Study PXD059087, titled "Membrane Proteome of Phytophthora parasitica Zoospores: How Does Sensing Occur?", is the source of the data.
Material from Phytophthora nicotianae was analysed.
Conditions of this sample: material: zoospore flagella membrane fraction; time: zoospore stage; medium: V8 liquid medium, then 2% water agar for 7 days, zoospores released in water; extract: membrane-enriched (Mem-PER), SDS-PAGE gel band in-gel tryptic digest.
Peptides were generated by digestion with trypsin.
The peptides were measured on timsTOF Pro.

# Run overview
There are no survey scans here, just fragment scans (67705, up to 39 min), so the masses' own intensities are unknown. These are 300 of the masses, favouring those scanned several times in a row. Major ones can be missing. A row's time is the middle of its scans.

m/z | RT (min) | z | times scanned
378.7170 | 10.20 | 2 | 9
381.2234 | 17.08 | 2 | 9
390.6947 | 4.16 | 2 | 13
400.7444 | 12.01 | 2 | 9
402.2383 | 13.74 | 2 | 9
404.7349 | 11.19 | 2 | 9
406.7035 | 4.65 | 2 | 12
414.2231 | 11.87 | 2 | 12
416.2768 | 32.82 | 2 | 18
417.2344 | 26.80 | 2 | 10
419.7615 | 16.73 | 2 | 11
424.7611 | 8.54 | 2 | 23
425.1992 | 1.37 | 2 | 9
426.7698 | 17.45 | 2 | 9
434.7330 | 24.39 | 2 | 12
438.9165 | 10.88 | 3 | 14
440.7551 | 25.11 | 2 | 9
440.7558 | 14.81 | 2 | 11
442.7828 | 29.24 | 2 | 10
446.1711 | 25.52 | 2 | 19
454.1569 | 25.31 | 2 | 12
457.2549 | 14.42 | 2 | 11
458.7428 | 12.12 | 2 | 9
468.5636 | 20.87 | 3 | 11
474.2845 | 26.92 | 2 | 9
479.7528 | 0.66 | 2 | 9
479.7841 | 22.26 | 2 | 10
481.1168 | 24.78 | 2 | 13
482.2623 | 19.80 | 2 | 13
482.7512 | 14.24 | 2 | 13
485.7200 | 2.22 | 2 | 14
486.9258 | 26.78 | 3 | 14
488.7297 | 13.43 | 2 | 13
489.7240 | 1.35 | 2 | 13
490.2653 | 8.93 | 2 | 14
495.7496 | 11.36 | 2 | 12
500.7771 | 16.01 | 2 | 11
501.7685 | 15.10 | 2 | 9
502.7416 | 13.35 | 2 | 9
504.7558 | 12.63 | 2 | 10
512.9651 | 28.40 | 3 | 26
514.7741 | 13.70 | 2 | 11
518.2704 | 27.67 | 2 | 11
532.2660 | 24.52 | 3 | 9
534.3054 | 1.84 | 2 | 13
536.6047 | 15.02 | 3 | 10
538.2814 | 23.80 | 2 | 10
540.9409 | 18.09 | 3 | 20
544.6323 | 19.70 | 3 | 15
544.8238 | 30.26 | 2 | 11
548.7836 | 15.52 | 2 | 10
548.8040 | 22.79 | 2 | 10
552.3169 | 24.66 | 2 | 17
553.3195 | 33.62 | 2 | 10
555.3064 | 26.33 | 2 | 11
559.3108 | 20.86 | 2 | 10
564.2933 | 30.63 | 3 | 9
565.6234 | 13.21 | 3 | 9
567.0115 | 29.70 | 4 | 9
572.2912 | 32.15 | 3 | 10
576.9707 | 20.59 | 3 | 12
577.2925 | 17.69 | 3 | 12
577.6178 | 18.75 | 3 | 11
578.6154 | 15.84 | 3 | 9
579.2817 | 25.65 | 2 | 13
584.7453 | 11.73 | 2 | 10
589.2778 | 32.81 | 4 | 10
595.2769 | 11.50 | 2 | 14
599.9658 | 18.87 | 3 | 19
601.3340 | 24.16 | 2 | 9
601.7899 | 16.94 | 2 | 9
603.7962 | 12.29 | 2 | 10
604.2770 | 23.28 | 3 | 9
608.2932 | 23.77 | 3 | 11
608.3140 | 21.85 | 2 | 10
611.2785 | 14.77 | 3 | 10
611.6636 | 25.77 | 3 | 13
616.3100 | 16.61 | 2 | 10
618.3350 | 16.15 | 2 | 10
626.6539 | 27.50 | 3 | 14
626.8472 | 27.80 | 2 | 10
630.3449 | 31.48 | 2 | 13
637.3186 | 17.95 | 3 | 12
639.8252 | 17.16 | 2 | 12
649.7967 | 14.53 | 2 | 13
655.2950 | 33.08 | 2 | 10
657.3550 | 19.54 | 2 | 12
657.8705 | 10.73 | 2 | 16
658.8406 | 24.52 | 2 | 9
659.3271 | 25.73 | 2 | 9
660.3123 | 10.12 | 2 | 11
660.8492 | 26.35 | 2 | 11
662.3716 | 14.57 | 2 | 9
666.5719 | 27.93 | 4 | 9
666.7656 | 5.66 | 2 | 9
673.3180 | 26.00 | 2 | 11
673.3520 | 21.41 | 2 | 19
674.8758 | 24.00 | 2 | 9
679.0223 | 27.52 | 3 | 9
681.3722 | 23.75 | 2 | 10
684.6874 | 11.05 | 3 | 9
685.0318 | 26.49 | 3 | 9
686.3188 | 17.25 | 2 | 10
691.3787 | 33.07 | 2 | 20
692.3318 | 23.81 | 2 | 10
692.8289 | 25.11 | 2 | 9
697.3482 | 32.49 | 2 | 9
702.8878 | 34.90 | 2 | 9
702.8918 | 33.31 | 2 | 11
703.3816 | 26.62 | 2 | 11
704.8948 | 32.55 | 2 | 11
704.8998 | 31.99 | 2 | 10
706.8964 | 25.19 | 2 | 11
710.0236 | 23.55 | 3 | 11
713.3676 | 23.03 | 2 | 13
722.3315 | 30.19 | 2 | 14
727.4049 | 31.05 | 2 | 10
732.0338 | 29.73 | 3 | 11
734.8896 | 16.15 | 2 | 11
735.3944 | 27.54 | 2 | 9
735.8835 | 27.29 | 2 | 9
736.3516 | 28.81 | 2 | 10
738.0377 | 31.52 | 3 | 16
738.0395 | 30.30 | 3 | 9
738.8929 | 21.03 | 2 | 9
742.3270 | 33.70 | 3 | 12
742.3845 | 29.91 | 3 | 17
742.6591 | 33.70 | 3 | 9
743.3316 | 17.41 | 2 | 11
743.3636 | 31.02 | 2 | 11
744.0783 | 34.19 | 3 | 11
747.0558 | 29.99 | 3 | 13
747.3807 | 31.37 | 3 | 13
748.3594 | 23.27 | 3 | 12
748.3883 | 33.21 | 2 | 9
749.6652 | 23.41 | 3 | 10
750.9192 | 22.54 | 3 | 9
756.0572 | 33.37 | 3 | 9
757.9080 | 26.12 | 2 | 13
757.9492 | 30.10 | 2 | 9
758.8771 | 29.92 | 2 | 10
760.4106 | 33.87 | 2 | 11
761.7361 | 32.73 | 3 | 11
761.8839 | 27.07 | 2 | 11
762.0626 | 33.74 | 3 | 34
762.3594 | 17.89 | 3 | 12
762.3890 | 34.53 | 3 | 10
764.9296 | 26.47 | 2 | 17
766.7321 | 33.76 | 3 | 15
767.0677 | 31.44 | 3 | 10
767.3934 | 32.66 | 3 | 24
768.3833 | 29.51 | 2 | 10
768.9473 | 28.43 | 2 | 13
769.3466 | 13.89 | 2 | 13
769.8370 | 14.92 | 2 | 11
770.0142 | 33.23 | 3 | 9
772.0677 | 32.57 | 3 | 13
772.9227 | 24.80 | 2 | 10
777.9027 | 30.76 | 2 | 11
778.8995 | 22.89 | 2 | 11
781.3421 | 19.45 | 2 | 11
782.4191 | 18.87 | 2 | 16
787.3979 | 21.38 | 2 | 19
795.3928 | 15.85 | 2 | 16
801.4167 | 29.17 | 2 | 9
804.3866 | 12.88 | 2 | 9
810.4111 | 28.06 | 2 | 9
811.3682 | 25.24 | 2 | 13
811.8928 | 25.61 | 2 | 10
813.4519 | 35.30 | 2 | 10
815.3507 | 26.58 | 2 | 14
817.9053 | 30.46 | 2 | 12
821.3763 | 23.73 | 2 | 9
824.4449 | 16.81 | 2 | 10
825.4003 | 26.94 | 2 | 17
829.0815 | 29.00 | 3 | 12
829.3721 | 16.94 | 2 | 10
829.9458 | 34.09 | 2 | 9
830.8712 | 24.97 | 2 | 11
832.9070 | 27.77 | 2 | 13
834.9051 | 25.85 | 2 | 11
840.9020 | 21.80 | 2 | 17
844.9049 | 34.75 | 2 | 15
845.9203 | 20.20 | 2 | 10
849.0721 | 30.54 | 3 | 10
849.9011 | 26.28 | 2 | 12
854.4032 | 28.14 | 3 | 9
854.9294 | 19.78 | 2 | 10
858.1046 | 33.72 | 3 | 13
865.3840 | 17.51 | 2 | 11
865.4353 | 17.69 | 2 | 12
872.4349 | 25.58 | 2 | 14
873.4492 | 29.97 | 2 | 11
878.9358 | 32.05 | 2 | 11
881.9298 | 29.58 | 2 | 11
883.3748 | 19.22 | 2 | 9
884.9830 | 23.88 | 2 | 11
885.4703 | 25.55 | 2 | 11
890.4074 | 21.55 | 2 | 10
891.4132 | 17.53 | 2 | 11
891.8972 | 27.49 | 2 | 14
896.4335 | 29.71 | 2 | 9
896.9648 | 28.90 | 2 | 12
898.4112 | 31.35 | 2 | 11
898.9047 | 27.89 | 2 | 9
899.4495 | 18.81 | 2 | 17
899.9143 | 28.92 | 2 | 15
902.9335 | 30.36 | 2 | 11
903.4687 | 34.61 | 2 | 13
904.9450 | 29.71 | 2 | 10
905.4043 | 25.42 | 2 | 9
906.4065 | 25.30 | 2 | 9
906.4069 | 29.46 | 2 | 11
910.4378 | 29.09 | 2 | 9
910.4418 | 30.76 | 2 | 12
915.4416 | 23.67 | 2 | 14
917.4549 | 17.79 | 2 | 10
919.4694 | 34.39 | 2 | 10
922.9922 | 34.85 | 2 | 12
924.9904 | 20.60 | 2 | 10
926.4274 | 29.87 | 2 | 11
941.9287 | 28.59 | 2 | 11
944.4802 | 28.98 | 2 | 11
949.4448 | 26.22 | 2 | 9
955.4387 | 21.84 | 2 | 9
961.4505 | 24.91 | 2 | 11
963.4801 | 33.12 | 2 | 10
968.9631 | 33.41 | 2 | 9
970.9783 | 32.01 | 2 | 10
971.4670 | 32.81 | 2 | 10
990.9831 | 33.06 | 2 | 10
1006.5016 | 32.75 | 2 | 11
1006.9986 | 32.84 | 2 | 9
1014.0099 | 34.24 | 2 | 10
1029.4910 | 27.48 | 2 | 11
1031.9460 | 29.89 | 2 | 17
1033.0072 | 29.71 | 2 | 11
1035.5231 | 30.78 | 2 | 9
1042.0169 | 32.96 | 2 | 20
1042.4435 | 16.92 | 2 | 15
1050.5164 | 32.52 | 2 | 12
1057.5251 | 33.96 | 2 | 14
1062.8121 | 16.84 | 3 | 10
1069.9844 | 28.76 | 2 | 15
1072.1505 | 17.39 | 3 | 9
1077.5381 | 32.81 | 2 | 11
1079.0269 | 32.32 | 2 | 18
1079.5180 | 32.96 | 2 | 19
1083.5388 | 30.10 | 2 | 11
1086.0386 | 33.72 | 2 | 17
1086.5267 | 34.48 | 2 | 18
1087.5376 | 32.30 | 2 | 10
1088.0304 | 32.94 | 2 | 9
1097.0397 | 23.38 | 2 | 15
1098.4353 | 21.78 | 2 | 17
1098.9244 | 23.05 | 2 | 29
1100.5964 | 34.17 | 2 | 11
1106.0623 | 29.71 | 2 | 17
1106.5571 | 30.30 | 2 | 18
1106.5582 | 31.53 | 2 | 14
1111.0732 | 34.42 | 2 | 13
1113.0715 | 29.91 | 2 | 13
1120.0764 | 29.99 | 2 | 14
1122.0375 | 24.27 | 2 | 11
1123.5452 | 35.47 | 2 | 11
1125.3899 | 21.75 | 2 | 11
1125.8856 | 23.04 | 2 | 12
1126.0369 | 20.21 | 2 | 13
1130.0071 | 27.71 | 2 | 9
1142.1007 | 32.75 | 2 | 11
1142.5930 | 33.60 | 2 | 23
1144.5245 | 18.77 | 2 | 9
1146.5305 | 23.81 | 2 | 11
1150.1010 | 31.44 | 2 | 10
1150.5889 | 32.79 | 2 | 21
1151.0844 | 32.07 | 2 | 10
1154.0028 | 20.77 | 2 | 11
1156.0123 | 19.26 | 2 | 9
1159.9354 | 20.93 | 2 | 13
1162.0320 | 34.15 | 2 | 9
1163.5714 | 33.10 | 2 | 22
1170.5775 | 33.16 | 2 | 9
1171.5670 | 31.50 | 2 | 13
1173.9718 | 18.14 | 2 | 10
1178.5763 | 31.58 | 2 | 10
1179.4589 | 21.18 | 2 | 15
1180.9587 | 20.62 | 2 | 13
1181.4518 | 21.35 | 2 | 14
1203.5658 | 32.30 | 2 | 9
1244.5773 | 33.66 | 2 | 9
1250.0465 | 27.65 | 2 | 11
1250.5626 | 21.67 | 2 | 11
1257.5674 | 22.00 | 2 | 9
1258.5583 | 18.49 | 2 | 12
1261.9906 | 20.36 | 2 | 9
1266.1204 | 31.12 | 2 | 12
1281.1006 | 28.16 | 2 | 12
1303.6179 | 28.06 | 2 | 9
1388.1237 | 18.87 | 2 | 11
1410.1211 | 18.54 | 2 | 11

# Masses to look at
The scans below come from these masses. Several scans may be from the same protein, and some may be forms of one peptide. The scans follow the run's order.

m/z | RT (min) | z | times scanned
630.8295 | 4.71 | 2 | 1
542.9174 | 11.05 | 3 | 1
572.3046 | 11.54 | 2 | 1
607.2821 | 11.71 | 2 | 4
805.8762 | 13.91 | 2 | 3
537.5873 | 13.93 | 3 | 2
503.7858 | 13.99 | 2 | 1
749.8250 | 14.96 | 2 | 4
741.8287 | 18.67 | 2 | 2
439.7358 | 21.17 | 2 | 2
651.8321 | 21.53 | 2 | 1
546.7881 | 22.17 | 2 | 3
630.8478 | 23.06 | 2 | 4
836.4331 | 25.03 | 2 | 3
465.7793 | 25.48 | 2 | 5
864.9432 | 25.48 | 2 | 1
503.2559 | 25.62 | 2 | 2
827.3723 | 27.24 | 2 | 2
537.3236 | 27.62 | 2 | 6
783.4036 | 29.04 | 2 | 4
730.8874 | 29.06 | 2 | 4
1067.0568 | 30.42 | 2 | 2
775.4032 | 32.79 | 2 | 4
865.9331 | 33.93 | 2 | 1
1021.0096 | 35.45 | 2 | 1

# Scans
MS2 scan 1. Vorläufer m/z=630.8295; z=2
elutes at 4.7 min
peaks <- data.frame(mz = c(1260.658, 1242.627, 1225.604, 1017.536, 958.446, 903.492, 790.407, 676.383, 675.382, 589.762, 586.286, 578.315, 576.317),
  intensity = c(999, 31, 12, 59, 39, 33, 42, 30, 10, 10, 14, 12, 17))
ID: DKNLDVASDKR (0.99)
From: Luminal-binding protein (L914_04062, W2LNS6)
Ion assignments: 576.317: y5, 675.382: y6, 790.407: y7, 903.492: y8, 1017.536: y9, 586.286: b5, 958.446: b9, 1260.658: p

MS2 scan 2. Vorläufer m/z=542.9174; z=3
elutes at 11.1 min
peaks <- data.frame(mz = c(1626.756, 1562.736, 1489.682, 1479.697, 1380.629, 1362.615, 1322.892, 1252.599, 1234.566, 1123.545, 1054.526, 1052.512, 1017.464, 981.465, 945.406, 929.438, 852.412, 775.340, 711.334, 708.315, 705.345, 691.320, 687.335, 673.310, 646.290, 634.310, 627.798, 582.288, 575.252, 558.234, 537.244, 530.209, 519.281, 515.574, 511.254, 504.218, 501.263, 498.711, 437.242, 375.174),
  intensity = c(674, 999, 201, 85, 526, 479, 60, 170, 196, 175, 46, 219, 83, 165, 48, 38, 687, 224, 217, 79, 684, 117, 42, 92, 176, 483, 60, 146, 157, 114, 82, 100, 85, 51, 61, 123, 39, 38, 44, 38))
ID: M(+15.99)VQEAAEFADEDKK (0.99)
From: Luminal-binding protein (L914_04062, W2LNS6)
Ion assignments: 519.281: y4, 634.310: y5, 705.345: y6, 852.412: y7, 981.465: y8, 1052.512: y9, 1123.545: y10, 1252.599: y11, 1380.629: y12, 1479.697: y13, 375.174: b3, 504.218: b4, 575.252: b5, 646.290: b6, 775.340: b7, 501.263: y4-H2O, 687.335: y6-H2O, 1234.566: y11-H2O, 1362.615: y12-H2O, 511.254: b5-CH4SO, 558.234: b5-NH3, 582.288: b6-CH4SO, 711.334: b7-CH4SO, 929.438: b9-CH4SO, 537.244: p-NH3 3+

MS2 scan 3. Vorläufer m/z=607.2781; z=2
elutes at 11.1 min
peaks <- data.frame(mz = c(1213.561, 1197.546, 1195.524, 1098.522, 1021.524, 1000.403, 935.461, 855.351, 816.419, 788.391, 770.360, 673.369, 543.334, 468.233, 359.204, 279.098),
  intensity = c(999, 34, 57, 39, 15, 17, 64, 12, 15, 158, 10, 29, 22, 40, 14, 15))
ID: DYFN(+0.98)GKEPSR (0.98)
From: Luminal-binding protein (L914_04062, W2LNS6)
Ion assignments: 359.204: y3, 673.369: y6, 788.391: y7, 935.461: y8, 468.233: y8 2+, 1098.522: y9, 279.098: b2, 855.351: b7

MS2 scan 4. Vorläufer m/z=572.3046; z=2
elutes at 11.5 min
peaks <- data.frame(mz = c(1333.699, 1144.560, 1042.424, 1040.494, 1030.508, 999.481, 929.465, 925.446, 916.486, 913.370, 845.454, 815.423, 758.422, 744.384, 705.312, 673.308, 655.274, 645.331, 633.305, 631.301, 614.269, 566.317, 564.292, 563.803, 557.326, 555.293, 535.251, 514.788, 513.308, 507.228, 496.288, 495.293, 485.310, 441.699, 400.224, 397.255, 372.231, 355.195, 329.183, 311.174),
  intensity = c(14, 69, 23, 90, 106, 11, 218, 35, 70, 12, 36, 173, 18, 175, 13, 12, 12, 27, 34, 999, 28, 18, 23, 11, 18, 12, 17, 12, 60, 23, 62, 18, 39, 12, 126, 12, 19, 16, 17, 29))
ID: ITNALPAC(+57.02)QR (0.99)
From: C2 Aida-type domain-containing protein (AM588_10002290, A0A0W8CZY5)
Ion assignments: 631.301: y5, 744.384: y6, 815.423: y7, 929.465: y8, 1030.508: y9, 329.183: b3, 400.224: b4, 513.308: b5, 614.269: y5-NH3, 311.174: b3-H2O, 495.293: b5-H2O, 485.310: a5

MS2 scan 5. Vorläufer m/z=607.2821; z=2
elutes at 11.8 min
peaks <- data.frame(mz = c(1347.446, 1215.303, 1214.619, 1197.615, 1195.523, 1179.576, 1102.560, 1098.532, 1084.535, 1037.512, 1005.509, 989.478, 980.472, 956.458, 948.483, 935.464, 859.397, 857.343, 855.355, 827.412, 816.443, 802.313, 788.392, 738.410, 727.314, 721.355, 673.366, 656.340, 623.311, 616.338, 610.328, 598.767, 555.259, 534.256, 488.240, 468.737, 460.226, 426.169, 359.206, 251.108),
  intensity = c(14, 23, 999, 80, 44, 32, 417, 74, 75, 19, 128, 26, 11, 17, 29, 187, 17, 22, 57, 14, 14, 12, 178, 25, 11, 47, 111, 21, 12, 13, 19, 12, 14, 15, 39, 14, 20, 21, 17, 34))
Same precursor as scan 3. Recurring here: that scan's b7, y3, y6, y7, y8 and y9.
ID: DYFN(+0.98)GKEPSR (0.99)
From: Luminal-binding protein (L914_04062, W2LNS6)
Ion assignments: 359.206: y3, 616.338: y5, 673.366: y6, 788.392: y7, 935.464: y8, 1098.532: y9, 426.169: b3, 855.355: b7, 656.340: y6-NH3, 598.767: p-NH3 2+

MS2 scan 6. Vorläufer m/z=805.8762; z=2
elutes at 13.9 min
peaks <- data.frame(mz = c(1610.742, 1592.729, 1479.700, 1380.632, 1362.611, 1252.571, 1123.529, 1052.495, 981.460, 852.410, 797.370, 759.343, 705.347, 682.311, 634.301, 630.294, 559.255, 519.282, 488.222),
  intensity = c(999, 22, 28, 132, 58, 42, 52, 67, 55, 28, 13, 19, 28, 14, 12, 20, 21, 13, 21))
Against scan 2, the neutral mass is about 15.99 Da lighter. Shared peaks include scan 2's y6, y7, y8, y9, y10, y11, y12 and y13. Shifted by that mass: scan 2's b4 to 488.222, b5 to 559.255, b6 to 630.294, b7 to 759.343.
ID: MVQEAAEFADEDKK (0.99)
From: Luminal-binding protein (L914_04062, W2LNS6)
Ion assignments: 519.282: y4, 634.301: y5, 705.347: y6, 852.410: y7, 981.460: y8, 1052.495: y9, 1123.529: y10, 1252.571: y11, 1380.632: y12, 1479.700: y13, 488.222: b4, 559.255: b5, 630.294: b6, 759.343: b7, 1362.611: y12-H2O, 682.311: y12-NH3 2+, 797.370: p-NH3 2+, 1610.742: p

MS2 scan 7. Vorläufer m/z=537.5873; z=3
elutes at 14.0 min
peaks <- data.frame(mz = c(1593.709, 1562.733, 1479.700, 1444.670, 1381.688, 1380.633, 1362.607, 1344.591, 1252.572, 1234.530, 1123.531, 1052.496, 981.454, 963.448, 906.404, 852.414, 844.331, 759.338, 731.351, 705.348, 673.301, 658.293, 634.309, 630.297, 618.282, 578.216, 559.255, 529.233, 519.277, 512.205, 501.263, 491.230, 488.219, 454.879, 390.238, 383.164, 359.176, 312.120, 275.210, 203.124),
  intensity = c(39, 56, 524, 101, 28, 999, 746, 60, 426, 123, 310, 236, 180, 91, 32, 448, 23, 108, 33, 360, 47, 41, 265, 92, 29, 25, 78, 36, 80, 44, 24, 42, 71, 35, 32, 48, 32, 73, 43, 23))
Same neutral mass as scan 6, at another charge and at about the same time. Recurring here: that scan's y6, y7, y8, y9, y10, y11, y12 and y13.
ID: MVQEAAEFADEDKK (0.99)
From: Luminal-binding protein (L914_04062, W2LNS6)
Ion assignments: 275.210: y2, 390.238: y3, 519.277: y4, 634.309: y5, 705.348: y6, 852.414: y7, 981.454: y8, 491.230: y8 2+, 1052.496: y9, 1123.531: y10, 1252.572: y11, 1380.633: y12, 1479.700: y13, 359.176: b3, 488.219: b4, 559.255: b5, 630.297: b6, 759.338: b7, 906.404: b8, 501.263: y4-H2O, 963.448: y8-H2O, 618.282: y11-NH3 2+, 1362.607: y12-H2O, 731.351: y13-H2O 2+, 203.124: a2

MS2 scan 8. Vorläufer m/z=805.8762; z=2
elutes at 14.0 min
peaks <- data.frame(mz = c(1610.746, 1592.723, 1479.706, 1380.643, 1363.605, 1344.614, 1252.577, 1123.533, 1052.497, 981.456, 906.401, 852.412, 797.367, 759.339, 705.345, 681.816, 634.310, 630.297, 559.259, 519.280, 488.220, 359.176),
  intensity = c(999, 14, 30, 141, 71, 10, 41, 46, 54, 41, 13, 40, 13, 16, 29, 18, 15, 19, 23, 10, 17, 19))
Same precursor as scan 6 and at about the same time. The peaks in common include that scan's y6, y7, y8, y9, y10, y11, y12 and y13.
ID: MVQEAAEFADEDKK (0.99)
From: Luminal-binding protein (L914_04062, W2LNS6)
Ion assignments: 519.280: y4, 634.310: y5, 705.345: y6, 852.412: y7, 981.456: y8, 1052.497: y9, 1123.533: y10, 1252.577: y11, 1380.643: y12, 1479.706: y13, 359.176: b3, 488.220: b4, 559.259: b5, 630.297: b6, 759.339: b7, 906.401: b8, 1363.605: y12-NH3, 681.816: y12-H2O 2+, 797.367: p-NH3 2+, 1610.746: p

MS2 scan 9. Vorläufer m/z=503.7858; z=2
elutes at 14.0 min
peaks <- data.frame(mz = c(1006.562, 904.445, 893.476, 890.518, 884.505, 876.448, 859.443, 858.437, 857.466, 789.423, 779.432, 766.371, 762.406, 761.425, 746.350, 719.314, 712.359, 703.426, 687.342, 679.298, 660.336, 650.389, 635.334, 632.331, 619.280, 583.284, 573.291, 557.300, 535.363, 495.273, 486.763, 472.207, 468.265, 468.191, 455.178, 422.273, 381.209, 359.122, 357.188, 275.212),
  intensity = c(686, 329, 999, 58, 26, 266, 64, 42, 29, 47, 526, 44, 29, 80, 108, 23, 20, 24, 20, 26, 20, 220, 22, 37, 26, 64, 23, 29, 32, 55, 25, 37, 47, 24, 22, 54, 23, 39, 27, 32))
ID: LNEDLFKK (0.99)
From: Luminal-binding protein (L914_04062, W2LNS6)
Ion assignments: 275.212: y2, 422.273: y3, 535.363: y4, 650.389: y5, 779.432: y6, 893.476: y7, 472.207: b4, 761.425: y6-H2O, 762.406: y6-NH3, 876.448: y7-NH3, 455.178: b4-NH3, 495.273: p-NH3 2+, 1006.562: p, 359.122: int NED

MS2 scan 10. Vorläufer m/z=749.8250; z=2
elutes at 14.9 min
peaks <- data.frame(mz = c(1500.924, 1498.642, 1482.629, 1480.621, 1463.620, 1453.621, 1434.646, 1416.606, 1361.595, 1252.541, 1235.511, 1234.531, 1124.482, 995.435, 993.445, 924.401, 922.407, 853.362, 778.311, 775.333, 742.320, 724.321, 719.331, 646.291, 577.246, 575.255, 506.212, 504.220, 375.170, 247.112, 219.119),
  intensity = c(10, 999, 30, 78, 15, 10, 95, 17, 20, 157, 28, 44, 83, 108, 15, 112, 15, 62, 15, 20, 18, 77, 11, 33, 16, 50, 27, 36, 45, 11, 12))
Against scan 2, the neutral mass is about 128.09 Da lighter. Shared peaks include scan 2's b3, b4, b5, b6 and b7. Moved by the same mass: scan 2's y5 to 506.212 (y4 here), y6 to 577.246 (y5 here), y7 to 724.321 (y6 here), y8 to 853.362 (y7 here), y9 to 924.401 (y8 here).
ID: M(+15.99)VQEAAEFADEDK (0.99)
From: Luminal-binding protein (L914_04062, W2LNS6)
Ion assignments: 506.212: y4, 577.246: y5, 724.321: y6, 853.362: y7, 924.401: y8, 995.435: y9, 1124.482: y10, 1252.541: y11, 247.112: b2, 375.170: b3, 504.220: b4, 575.255: b5, 646.291: b6, 775.333: b7, 922.407: b8, 993.445: b9, 1234.531: y11-H2O, 1235.511: y11-NH3, 219.119: a2, 1498.642: p

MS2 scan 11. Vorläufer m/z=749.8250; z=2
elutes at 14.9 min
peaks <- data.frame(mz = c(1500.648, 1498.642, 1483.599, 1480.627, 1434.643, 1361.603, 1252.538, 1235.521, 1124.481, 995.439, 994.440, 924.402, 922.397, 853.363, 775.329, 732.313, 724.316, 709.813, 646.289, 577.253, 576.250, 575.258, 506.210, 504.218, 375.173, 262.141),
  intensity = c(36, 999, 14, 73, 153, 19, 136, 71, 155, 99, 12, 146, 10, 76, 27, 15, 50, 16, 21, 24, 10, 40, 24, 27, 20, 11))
The same precursor as scan 10 and at about the same time. The peaks in common include scan 10's y4, y5, y6, y7, y8, y9, y10 and y11.
ID: M(+15.99)VQEAAEFADEDK (0.99)
From: Luminal-binding protein (L914_04062, W2LNS6)
Ion assignments: 262.141: y2, 506.210: y4, 577.253: y5, 724.316: y6, 853.363: y7, 924.402: y8, 995.439: y9, 1124.481: y10, 1252.538: y11, 375.173: b3, 504.218: b4, 575.258: b5, 646.289: b6, 775.329: b7, 922.397: b8, 1235.521: y11-NH3, 1498.642: p

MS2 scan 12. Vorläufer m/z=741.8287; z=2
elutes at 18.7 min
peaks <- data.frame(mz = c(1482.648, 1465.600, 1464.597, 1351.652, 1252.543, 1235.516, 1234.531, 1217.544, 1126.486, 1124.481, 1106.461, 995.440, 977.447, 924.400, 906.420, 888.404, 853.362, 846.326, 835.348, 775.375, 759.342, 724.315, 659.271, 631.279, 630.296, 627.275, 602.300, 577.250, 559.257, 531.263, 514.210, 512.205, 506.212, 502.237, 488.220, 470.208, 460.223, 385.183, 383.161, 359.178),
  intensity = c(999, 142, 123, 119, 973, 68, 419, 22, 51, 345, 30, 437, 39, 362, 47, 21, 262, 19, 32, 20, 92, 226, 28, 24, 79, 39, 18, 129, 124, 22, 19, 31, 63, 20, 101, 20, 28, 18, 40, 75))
Compared with scan 10, the neutral mass is about 15.99 Da lighter. The peaks in common include scan 10's y4, y5, y6, y7, y8, y9, y10 and y11. Shifted by that mass: scan 10's b3 to 359.178, b4 to 488.220, b5 to 559.257, b6 to 630.296, b7 to 759.342.
ID: MVQEAAEFADEDK (0.99)
From: Luminal-binding protein (L914_04062, W2LNS6)
Ion assignments: 506.212: y4, 577.250: y5, 724.315: y6, 853.362: y7, 924.400: y8, 995.440: y9, 1124.481: y10, 1252.543: y11, 359.178: b3, 488.220: b4, 559.257: b5, 630.296: b6, 759.342: b7, 977.447: b9, 835.348: y7-H2O, 1106.461: y10-H2O, 1234.531: y11-H2O, 1235.516: y11-NH3, 470.208: b4-H2O, 888.404: b8-H2O, 460.223: a4, 531.263: a5, 602.300: a6, 1482.648: p

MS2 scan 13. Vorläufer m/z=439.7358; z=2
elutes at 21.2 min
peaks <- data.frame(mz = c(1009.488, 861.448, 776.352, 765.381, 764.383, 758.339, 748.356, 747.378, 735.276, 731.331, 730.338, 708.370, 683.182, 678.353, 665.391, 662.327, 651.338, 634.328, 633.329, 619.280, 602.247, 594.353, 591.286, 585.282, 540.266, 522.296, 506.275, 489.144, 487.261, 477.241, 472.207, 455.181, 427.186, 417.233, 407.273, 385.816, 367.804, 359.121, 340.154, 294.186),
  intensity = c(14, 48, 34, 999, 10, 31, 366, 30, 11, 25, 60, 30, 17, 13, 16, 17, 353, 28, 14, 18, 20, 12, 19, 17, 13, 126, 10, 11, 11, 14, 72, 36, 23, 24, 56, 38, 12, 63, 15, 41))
Relative to scan 9, this peptide measures about 128.10 Da lighter. Recurring here: scan 9's b4. Shifted by that mass: that scan's y4 to 407.273 (y3 here), y5 to 522.296 (y4 here), y6 to 651.338 (y5 here), y7 to 765.381 (y6 here).
ID: LNEDLFK (0.99)
From: Luminal-binding protein (L914_04062, W2LNS6)
Ion assignments: 294.186: y2, 407.273: y3, 522.296: y4, 651.338: y5, 765.381: y6, 472.207: b4, 585.282: b5, 633.329: y5-H2O, 747.378: y6-H2O, 748.356: y6-NH3, 340.154: b3-NH3, 455.181: b4-NH3, 359.121: int NED

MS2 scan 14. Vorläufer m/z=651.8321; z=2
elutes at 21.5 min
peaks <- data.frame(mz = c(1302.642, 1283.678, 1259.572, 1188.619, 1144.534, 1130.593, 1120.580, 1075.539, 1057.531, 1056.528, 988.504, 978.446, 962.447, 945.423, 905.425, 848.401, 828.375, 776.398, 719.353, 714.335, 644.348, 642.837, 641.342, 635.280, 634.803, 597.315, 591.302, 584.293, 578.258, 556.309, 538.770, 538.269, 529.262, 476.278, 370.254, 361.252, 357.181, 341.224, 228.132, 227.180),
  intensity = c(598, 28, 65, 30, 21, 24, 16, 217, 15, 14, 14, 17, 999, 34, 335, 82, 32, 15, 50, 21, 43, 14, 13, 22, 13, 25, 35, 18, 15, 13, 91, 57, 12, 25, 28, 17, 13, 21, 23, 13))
ID: GGILGGEQDDLTK (0.99)
From: Luminal-binding protein (L914_04062, W2LNS6)
Ion assignments: 476.278: y4, 591.302: y5, 719.353: y6, 848.401: y7, 905.425: y8, 962.447: y9, 1075.539: y10, 538.269: y10 2+, 1188.619: y11, 228.132: b3, 341.224: b4, 584.293: b7, 945.423: y9-NH3, 1057.531: y10-H2O, 529.262: y10-H2O 2+, 556.309: a7, 642.837: p-H2O 2+, 357.181: int LGGE

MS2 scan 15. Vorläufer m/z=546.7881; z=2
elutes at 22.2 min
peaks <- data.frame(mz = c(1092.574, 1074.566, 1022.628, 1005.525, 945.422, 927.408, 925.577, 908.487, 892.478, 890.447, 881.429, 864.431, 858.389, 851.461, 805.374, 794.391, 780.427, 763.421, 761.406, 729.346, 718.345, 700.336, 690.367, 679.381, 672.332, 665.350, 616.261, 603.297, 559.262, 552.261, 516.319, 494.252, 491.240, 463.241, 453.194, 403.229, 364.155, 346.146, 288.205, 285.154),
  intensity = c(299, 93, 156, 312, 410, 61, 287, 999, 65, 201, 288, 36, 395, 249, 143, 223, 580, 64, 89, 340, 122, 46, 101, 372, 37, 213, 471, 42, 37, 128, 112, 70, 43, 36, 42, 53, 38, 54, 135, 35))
ID: SPGATYLDIR (0.99)
From: C2 Aida-type domain-containing protein (AM588_10002290, A0A0W8CZY5)
Ion assignments: 288.205: y2, 403.229: y3, 516.319: y4, 679.381: y5, 780.427: y6, 851.461: y7, 908.487: y8, 1005.525: y9, 805.374: b8, 559.262: b6-H2O, 672.332: b7-H2O, 1092.574: p

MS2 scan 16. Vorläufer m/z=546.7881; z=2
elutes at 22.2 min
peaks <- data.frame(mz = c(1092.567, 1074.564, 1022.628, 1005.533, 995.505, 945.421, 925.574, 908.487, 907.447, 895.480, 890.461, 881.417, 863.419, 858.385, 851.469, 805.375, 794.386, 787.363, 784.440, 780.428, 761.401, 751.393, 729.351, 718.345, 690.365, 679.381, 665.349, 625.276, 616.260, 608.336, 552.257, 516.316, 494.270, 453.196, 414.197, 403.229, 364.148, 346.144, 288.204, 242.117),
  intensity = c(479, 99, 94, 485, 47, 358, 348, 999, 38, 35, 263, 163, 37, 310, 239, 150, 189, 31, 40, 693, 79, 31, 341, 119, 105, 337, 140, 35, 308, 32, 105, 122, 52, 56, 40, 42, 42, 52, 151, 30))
Same precursor as scan 15 and at about the same time. Recurring here: scan 15's y2, y3, y4, y5, y6, y7, y8 and y9.
ID: SPGATYLDIR (0.99)
From: C2 Aida-type domain-containing protein (AM588_10002290, A0A0W8CZY5)
Ion assignments: 288.204: y2, 403.229: y3, 516.316: y4, 679.381: y5, 780.428: y6, 851.469: y7, 908.487: y8, 1005.533: y9, 242.117: b3, 414.197: b5, 805.375: b8, 494.270: y9-H2O 2+, 787.363: b8-H2O, 1092.567: p

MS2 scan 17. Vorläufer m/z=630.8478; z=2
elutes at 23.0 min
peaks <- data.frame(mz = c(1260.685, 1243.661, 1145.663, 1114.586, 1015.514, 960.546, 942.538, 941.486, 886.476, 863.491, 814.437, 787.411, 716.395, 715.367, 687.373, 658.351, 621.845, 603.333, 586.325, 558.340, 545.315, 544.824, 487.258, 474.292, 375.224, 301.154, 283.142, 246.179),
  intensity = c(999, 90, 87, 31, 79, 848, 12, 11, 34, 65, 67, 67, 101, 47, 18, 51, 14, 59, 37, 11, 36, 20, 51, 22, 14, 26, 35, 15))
ID: DGKPFIEVEVK (0.99)
From: Luminal-binding protein (L914_04062, W2LNS6)
Ion assignments: 246.179: y2, 375.224: y3, 474.292: y4, 603.333: y5, 863.491: y7, 960.546: y8, 544.824: y9 2+, 1145.663: y10, 301.154: b3, 658.351: b6, 787.411: b7, 886.476: b8, 1015.514: b9, 1114.586: b10, 942.538: y8-H2O, 283.142: b3-H2O, 621.845: p-H2O 2+, 1260.685: p, 487.258: int PFIE, 586.325: int PFIEV, 715.367: int PFIEVE

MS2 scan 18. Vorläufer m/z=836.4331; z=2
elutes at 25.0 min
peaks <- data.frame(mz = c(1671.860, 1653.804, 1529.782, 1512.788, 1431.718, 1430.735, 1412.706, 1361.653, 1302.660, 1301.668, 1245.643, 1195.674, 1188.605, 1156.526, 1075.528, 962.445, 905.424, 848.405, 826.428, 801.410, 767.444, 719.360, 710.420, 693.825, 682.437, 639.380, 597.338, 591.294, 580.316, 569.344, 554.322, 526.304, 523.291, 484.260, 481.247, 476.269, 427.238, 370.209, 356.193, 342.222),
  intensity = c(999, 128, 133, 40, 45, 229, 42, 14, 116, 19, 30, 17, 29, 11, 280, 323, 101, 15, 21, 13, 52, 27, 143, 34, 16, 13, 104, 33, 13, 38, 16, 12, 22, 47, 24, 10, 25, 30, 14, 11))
Relative to scan 14, the neutral mass is about 369.20 Da heavier. Shared peaks include scan 14's y4, y5, y6, y7, y8, y9, y10 and y11. Shifted by that mass: that scan's b3 to 597.338 (b7 here), b4 to 710.420 (b8 here).
ID: AAVQGGILGGEQDDLTK (0.99)
From: Luminal-binding protein (L914_04062, W2LNS6)
Ion assignments: 476.269: y4, 591.294: y5, 719.360: y6, 848.405: y7, 905.424: y8, 962.445: y9, 1075.528: y10, 1188.605: y11, 1245.643: y12, 1302.660: y13, 1430.735: y14, 1529.782: y15, 370.209: b4, 427.238: b5, 484.260: b6, 597.338: b7, 710.420: b8, 767.444: b9, 1412.706: y14-H2O, 580.316: b7-NH3, 569.344: a7, 1671.860: p, 356.193: int AVQG

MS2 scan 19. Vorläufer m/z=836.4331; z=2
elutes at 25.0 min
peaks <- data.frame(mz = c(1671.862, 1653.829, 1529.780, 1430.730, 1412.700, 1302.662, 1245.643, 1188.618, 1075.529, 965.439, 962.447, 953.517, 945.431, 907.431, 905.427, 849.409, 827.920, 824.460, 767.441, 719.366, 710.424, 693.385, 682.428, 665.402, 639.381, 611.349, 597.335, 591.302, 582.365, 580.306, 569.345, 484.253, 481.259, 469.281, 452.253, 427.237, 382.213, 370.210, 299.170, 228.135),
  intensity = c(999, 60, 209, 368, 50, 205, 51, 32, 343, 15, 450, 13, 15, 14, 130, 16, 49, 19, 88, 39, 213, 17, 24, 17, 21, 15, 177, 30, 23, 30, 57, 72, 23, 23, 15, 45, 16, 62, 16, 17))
Same precursor as scan 18 and at about the same time. The peaks in common include that scan's y8, y9, y10, y11, y12, y13, y14 and y15.
ID: AAVQGGILGGEQDDLTK (0.99)
From: Luminal-binding protein (L914_04062, W2LNS6)
Ion assignments: 591.302: y5, 719.366: y6, 905.427: y8, 962.447: y9, 1075.529: y10, 1188.618: y11, 1245.643: y12, 1302.662: y13, 1430.730: y14, 1529.780: y15, 370.210: b4, 427.237: b5, 484.253: b6, 597.335: b7, 710.424: b8, 767.441: b9, 824.460: b10, 953.517: b11, 945.431: y9-NH3, 1412.700: y14-H2O, 580.306: b7-NH3, 693.385: b8-NH3, 569.345: a7, 682.428: a8, 827.920: p-NH3 2+, 1671.862: p, 228.135: int VQ

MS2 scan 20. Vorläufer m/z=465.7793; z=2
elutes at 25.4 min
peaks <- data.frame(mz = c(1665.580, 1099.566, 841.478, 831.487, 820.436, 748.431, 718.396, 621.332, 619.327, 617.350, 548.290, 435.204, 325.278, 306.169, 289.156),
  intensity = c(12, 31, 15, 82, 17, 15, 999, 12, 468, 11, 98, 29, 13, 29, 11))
ID: VIVAIEMR (0.99)
From: C2 Aida-type domain-containing protein (AM588_10002290, A0A0W8CZY5)
Ion assignments: 435.204: y3, 548.290: y4, 619.327: y5, 718.396: y6, 831.487: y7

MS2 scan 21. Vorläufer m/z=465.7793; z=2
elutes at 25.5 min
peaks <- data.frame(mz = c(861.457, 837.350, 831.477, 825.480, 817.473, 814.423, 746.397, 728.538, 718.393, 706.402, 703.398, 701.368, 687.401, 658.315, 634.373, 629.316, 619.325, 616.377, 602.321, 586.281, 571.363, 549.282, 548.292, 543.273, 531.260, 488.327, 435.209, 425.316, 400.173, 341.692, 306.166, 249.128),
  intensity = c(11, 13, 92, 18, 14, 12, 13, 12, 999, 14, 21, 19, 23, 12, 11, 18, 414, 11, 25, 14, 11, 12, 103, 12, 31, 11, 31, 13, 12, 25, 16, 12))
The same precursor as scan 20 and at about the same time. Recurring here: that scan's y4, y5, y6 and y7.
ID: VIVAIEMR (0.99)
From: C2 Aida-type domain-containing protein (AM588_10002290, A0A0W8CZY5)
Ion assignments: 548.292: y4, 619.325: y5, 718.393: y6, 831.477: y7, 531.260: y4-NH3, 701.368: y6-NH3

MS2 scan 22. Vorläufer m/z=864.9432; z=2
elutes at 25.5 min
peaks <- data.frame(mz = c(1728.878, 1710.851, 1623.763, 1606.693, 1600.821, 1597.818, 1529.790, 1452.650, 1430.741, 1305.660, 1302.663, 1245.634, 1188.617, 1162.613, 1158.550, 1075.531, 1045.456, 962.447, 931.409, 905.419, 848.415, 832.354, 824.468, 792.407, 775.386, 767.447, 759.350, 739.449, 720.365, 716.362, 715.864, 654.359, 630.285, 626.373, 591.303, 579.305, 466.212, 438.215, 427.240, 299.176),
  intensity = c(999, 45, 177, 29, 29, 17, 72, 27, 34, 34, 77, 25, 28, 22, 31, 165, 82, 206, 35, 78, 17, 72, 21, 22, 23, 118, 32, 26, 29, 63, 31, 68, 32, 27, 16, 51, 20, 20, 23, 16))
Relative to scan 18, this peptide measures about 57.02 Da heavier. Recurring here: scan 18's y7, y8, y9, y10, y11, y12, y13 and y15. Shifted by that mass: that scan's b7 to 654.359 (b8 here), b8 to 767.447 (b9 here), b9 to 824.468 (b10 here).
ID: GAAVQGGILGGEQDDLTK (0.99)
From: Luminal-binding protein (L914_04062, W2LNS6)
Ion assignments: 591.303: y5, 848.415: y7, 905.419: y8, 962.447: y9, 1075.531: y10, 1188.617: y11, 1245.634: y12, 1302.663: y13, 715.864: y14 2+, 1529.790: y15, 1600.821: y16, 299.176: b4, 654.359: b8, 767.447: b9, 824.468: b10, 792.407: y16-NH3 2+, 739.449: a9, 1728.878: p

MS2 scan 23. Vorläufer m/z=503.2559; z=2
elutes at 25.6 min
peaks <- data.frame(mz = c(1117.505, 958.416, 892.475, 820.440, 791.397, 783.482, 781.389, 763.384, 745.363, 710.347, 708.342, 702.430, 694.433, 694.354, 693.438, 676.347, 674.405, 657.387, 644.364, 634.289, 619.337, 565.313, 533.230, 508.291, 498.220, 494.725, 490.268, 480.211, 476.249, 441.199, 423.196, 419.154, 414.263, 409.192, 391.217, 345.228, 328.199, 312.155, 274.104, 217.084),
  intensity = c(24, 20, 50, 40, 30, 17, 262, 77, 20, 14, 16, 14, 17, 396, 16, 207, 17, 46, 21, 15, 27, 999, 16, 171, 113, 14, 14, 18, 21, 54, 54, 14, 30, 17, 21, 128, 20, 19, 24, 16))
ID: (-17.03)-QISEGYIGR (0.99)
From: Luminal-binding protein (L914_04062, W2LNS6)
Ion assignments: 345.228: y3, 508.291: y4, 565.313: y5, 694.354: y6, 781.389: y7, 312.155: b3, 441.199: b4, 498.220: b5, 328.199: y3-NH3, 676.347: y6-H2O, 763.384: y7-H2O, 480.211: b5-H2O, 217.084: int SE, 274.104: int SEG

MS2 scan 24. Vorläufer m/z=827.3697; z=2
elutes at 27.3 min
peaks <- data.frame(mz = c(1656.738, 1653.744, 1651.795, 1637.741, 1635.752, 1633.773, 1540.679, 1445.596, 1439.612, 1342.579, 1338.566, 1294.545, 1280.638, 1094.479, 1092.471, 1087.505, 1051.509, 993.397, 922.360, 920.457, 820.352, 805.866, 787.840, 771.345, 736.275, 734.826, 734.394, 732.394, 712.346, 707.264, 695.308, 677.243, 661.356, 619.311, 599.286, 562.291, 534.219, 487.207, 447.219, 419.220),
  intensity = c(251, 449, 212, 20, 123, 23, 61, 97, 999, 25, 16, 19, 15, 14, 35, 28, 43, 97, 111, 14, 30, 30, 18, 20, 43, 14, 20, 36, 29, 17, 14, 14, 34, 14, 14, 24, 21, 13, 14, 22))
ID: ITPSYVAWDSN(+0.98)DER (0.95)
From: Luminal-binding protein (L914_04062, W2LNS6)
Ion assignments: 534.219: y4, 736.275: y6, 922.360: y7, 993.397: y8, 1092.471: y9, 1342.579: y11, 1439.612: y12, 1540.679: y13, 562.291: b5, 661.356: b6, 732.394: b7, 1653.744: p

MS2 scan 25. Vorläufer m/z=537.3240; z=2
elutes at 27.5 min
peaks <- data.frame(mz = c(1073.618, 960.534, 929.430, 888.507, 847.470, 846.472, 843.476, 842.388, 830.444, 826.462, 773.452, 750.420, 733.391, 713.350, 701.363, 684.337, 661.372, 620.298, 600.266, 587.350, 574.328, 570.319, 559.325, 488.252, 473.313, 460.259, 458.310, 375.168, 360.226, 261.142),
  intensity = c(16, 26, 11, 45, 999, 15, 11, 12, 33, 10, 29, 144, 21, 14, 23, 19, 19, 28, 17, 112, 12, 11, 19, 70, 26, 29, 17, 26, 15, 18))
ID: LLPYNLVNK (0.99)
From: Luminal-binding protein (L914_04062, W2LNS6)
Ion assignments: 360.226: y3, 473.313: y4, 587.350: y5, 750.420: y6, 847.470: y7, 960.534: y8, 570.319: y5-NH3, 733.391: y6-NH3, 830.444: y7-NH3, 375.168: int PYN, 488.252: int LPYN, 701.363: int PYNLVN

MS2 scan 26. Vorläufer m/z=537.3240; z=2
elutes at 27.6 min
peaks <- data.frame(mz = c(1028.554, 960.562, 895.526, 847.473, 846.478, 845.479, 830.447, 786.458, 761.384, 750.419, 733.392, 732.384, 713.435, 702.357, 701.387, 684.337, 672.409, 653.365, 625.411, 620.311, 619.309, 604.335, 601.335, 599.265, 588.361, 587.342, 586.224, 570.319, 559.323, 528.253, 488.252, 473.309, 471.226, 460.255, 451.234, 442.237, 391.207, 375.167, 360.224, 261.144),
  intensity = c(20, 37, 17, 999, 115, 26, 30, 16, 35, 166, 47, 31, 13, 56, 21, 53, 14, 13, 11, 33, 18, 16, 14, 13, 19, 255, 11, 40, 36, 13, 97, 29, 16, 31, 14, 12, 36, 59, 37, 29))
The same precursor as scan 25 and at about the same time. The peaks in common include scan 25's y3, y4, y5, y6 and y7.
ID: LLPYNLVNK (0.99)
From: Luminal-binding protein (L914_04062, W2LNS6)
Ion assignments: 360.224: y3, 473.309: y4, 587.342: y5, 750.419: y6, 847.473: y7, 960.562: y8, 601.335: b5, 570.319: y5-NH3, 733.392: y6-NH3, 830.447: y7-NH3, 375.167: int PYN, 488.252: int LPYN

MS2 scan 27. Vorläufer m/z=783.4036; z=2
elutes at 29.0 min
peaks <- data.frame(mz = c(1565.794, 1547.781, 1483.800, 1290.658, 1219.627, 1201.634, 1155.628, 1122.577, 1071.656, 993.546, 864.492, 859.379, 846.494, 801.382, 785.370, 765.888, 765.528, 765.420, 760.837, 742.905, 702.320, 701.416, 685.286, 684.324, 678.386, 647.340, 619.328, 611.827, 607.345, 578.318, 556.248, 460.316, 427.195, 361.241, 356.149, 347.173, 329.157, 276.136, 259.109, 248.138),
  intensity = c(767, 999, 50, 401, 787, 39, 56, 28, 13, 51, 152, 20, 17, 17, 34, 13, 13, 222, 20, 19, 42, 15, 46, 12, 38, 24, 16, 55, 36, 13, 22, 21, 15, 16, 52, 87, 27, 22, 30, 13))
ID: QFAPEEVSAM(+15.99)VLTK (0.99)
From: Luminal-binding protein (L914_04062, W2LNS6)
Ion assignments: 361.241: y3, 460.316: y4, 607.345: y5, 678.386: y6, 765.420: y7, 864.492: y8, 993.546: y9, 1122.577: y10, 1219.627: y11, 1290.658: y12, 276.136: b2, 347.173: b3, 702.320: b6, 801.382: b7, 1155.628: y11-CH4SO, 1201.634: y11-H2O, 259.109: b2-NH3, 329.157: b3-H2O, 427.195: b4-NH3, 556.248: b5-NH3, 685.286: b6-NH3, 248.138: a2, 1565.794: p, 356.149: int PEE

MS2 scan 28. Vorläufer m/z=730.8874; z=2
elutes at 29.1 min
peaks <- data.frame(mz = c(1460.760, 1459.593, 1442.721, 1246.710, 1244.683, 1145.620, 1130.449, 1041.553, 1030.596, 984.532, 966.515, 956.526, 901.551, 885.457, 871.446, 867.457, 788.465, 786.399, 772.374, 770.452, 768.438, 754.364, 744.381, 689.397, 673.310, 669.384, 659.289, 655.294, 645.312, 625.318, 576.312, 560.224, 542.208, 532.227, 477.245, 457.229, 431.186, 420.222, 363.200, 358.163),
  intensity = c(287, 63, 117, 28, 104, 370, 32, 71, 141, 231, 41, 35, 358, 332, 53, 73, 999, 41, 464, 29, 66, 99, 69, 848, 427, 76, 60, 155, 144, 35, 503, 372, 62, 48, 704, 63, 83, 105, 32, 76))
ID: SEVDEIVLVGGSTR (0.90); SDIDEIVLVGGSTR (0.10)
The evidence is split between these peptides.
From: Luminal-binding protein (L914_04062, W2LNS6)
Ion assignments, assuming the first: 363.200: y3, 420.222: y4, 477.245: y5, 576.312: y6, 689.397: y7, 788.465: y8, 901.551: y9, 1030.596: y10, 1145.620: y11, 1244.683: y12, 560.224: b5, 673.310: b6, 772.374: b7, 885.457: b8, 984.532: b9, 1041.553: b10, 770.452: y8-H2O, 542.208: b5-H2O, 655.294: b6-H2O, 754.364: b7-H2O, 867.457: b8-H2O, 966.515: b9-H2O, 532.227: a5, 645.312: a6, 744.381: a7, 1460.760: p, 358.163: int DEI, 457.229: int VDEI

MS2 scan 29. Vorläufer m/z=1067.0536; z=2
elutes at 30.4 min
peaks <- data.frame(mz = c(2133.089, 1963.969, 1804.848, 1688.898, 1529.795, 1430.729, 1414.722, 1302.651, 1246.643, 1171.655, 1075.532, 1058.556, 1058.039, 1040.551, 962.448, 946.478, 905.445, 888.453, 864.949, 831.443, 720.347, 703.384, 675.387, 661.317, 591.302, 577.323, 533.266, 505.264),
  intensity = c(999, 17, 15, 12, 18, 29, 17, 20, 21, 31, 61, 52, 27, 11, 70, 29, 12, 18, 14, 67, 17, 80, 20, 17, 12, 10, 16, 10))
Against scan 22, the neutral mass is about 404.22 Da heavier. The peaks in common include that scan's y5, y9, y10, y13 and y15. Shifted by that mass: that scan's b4 to 703.384 (b8 here), b8 to 1058.556 (b12 here), b9 to 1171.655 (b13 here).
ID: AVAYGAAVQGGILGGEQDDLTK (0.99)
From: Luminal-binding protein (L914_04062, W2LNS6)
Ion assignments: 591.302: y5, 962.448: y9, 1075.532: y10, 1302.651: y13, 1430.729: y14, 1529.795: y15, 864.949: y18 2+, 946.478: y19 2+, 533.266: b6, 703.384: b8, 831.443: b9, 888.453: b10, 1058.556: b12, 1171.655: b13, 1414.722: b16, 1040.551: b12-H2O, 675.387: a8, 1058.039: p-H2O 2+, 2133.089: p

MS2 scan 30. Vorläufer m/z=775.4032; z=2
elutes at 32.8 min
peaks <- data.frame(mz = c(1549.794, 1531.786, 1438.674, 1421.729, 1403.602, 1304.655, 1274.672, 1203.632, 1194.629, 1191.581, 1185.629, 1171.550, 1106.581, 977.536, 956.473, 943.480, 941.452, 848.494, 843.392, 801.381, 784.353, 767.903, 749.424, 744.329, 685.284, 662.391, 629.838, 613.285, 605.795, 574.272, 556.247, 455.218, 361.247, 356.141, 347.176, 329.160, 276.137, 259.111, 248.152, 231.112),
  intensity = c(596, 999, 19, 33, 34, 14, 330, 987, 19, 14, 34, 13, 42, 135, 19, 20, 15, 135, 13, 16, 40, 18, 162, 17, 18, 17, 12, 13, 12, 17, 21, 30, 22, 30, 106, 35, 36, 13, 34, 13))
Compared with scan 27, this peptide measures about 16.00 Da lighter. Shared peaks include that scan's b2, b3, b7 and y3. Moved by the same mass: scan 27's y6 to 662.391, y7 to 749.424, y8 to 848.494, y9 to 977.536, y10 to 1106.581.
ID: QFAPEEVSAMVLTK (0.99)
From: Luminal-binding protein (L914_04062, W2LNS6)
Ion assignments: 361.247: y3, 662.391: y6, 749.424: y7, 848.494: y8, 977.536: y9, 1106.581: y10, 1203.632: y11, 1274.672: y12, 1421.729: y13, 276.137: b2, 347.176: b3, 801.381: b7, 1185.629: y11-H2O, 259.111: b2-NH3, 329.160: b3-H2O, 556.247: b5-NH3, 685.284: b6-NH3, 784.353: b7-NH3, 1171.550: b11-H2O, 1549.794: p, 455.218: int PEEV, 613.285: int PEEVSA

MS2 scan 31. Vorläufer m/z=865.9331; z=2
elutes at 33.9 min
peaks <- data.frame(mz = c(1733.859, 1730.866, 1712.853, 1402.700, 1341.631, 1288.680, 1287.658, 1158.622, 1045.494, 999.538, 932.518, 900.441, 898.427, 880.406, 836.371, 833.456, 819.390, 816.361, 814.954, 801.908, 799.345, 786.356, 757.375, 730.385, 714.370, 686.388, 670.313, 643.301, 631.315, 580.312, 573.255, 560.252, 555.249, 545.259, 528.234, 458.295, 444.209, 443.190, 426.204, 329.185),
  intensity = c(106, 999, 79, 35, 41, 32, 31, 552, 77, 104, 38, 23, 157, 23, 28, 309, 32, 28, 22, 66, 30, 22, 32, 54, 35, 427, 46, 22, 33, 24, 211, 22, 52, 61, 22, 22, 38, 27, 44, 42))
ID: GALSDEPEVFPLDVSR (0.99)
From: C2 Aida-type domain-containing protein (AM588_10002290, A0A0W8CZY5)
Ion assignments: 686.388: y6, 833.456: y7, 932.518: y8, 1158.622: y10, 1287.658: y11, 1402.700: y12, 801.908: y14 2+, 329.185: b4, 444.209: b5, 573.255: b6, 670.313: b7, 799.345: b8, 898.427: b9, 1045.494: b10, 426.204: b5-H2O, 555.249: b6-H2O, 880.406: b9-H2O, 545.259: a6, 1730.866: p

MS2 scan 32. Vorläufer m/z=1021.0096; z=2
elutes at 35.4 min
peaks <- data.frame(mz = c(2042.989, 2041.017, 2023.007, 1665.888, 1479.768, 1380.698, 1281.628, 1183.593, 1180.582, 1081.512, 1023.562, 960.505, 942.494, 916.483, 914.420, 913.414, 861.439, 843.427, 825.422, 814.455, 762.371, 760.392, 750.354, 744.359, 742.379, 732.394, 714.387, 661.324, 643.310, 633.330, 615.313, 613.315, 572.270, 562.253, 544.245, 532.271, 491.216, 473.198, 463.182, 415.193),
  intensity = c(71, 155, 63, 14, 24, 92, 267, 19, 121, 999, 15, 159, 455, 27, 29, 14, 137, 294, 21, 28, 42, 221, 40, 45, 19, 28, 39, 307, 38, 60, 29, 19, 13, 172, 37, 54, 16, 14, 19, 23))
ID: EVFDAVVTVPAYFNDAQR (0.90)
From: Luminal-binding protein (L914_04062, W2LNS6)
Ion assignments: 750.354: y6, 913.414: y7, 1081.512: y9, 1180.582: y10, 1281.628: y11, 1380.698: y12, 1479.768: y13, 491.216: b4, 562.253: b5, 661.324: b6, 760.392: b7, 861.439: b8, 960.505: b9, 544.245: b5-H2O, 643.310: b6-H2O, 742.379: b7-H2O, 843.427: b8-H2O, 942.494: b9-H2O, 633.330: a6, 732.394: a7, 2041.017: p

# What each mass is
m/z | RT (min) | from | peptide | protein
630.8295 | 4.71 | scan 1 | DKNLDVASDKR | Luminal-binding protein (W2LNS6)
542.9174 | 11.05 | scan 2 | M(+15.99)VQEAAEFADEDKK | Luminal-binding protein (W2LNS6)
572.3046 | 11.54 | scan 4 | ITNALPAC(+57.02)QR | C2 Aida-type domain-containing protein (A0A0W8CZY5)
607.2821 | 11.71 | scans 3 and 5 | DYFN(+0.98)GKEPSR | Luminal-binding protein (W2LNS6)
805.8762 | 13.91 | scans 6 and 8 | MVQEAAEFADEDKK | Luminal-binding protein (W2LNS6)
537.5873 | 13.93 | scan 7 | MVQEAAEFADEDKK | Luminal-binding protein (W2LNS6)
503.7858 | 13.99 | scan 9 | LNEDLFKK | Luminal-binding protein (W2LNS6)
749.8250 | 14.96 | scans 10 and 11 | M(+15.99)VQEAAEFADEDK | Luminal-binding protein (W2LNS6)
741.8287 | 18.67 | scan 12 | MVQEAAEFADEDK | Luminal-binding protein (W2LNS6)
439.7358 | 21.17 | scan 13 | LNEDLFK | Luminal-binding protein (W2LNS6)
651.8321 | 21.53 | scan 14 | GGILGGEQDDLTK | Luminal-binding protein (W2LNS6)
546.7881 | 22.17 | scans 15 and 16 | SPGATYLDIR | C2 Aida-type domain-containing protein (A0A0W8CZY5)
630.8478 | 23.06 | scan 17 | DGKPFIEVEVK | Luminal-binding protein (W2LNS6)
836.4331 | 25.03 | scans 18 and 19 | AAVQGGILGGEQDDLTK | Luminal-binding protein (W2LNS6)
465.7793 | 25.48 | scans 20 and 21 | VIVAIEMR | C2 Aida-type domain-containing protein (A0A0W8CZY5)
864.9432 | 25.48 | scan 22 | GAAVQGGILGGEQDDLTK | Luminal-binding protein (W2LNS6)
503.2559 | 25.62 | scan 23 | (-17.03)-QISEGYIGR | Luminal-binding protein (W2LNS6)
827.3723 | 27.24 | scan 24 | ITPSYVAWDSN(+0.98)DER | Luminal-binding protein (W2LNS6)
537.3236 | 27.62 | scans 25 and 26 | LLPYNLVNK | Luminal-binding protein (W2LNS6)
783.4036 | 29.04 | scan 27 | QFAPEEVSAM(+15.99)VLTK | Luminal-binding protein (W2LNS6)
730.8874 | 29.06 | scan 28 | SEVDEIVLVGGSTR | Luminal-binding protein (W2LNS6)
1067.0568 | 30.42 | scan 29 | AVAYGAAVQGGILGGEQDDLTK | Luminal-binding protein (W2LNS6)
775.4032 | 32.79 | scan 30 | QFAPEEVSAMVLTK | Luminal-binding protein (W2LNS6)
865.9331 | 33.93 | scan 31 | GALSDEPEVFPLDVSR | C2 Aida-type domain-containing protein (A0A0W8CZY5)
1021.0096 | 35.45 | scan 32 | EVFDAVVTVPAYFNDAQR | Luminal-binding protein (W2LNS6)

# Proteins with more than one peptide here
- Scans 1, 2, 3, 5, 6, 7, 8, 9, 10, 11, 12, 13, 14, 17, 18, 19, 22, 23, 24, 25, 26, 27, 28, 29, 30 and 32: 17 peptides of Luminal-binding protein (L914_04062, W2LNS6). These scans cover residues 62-75, 115-134, 139-152, 155-181, 274-284, 331-338, 355-368, 378-387, 394-415 and 544-557 of its 658 residues.
- Scans 4, 15, 16, 20, 21 and 31: 4 peptides of C2 Aida-type domain-containing protein (AM588_10002290, A0A0W8CZY5). These scans cover residues 41-50, 66-73, 100-115 and 157-166 of its 301 residues.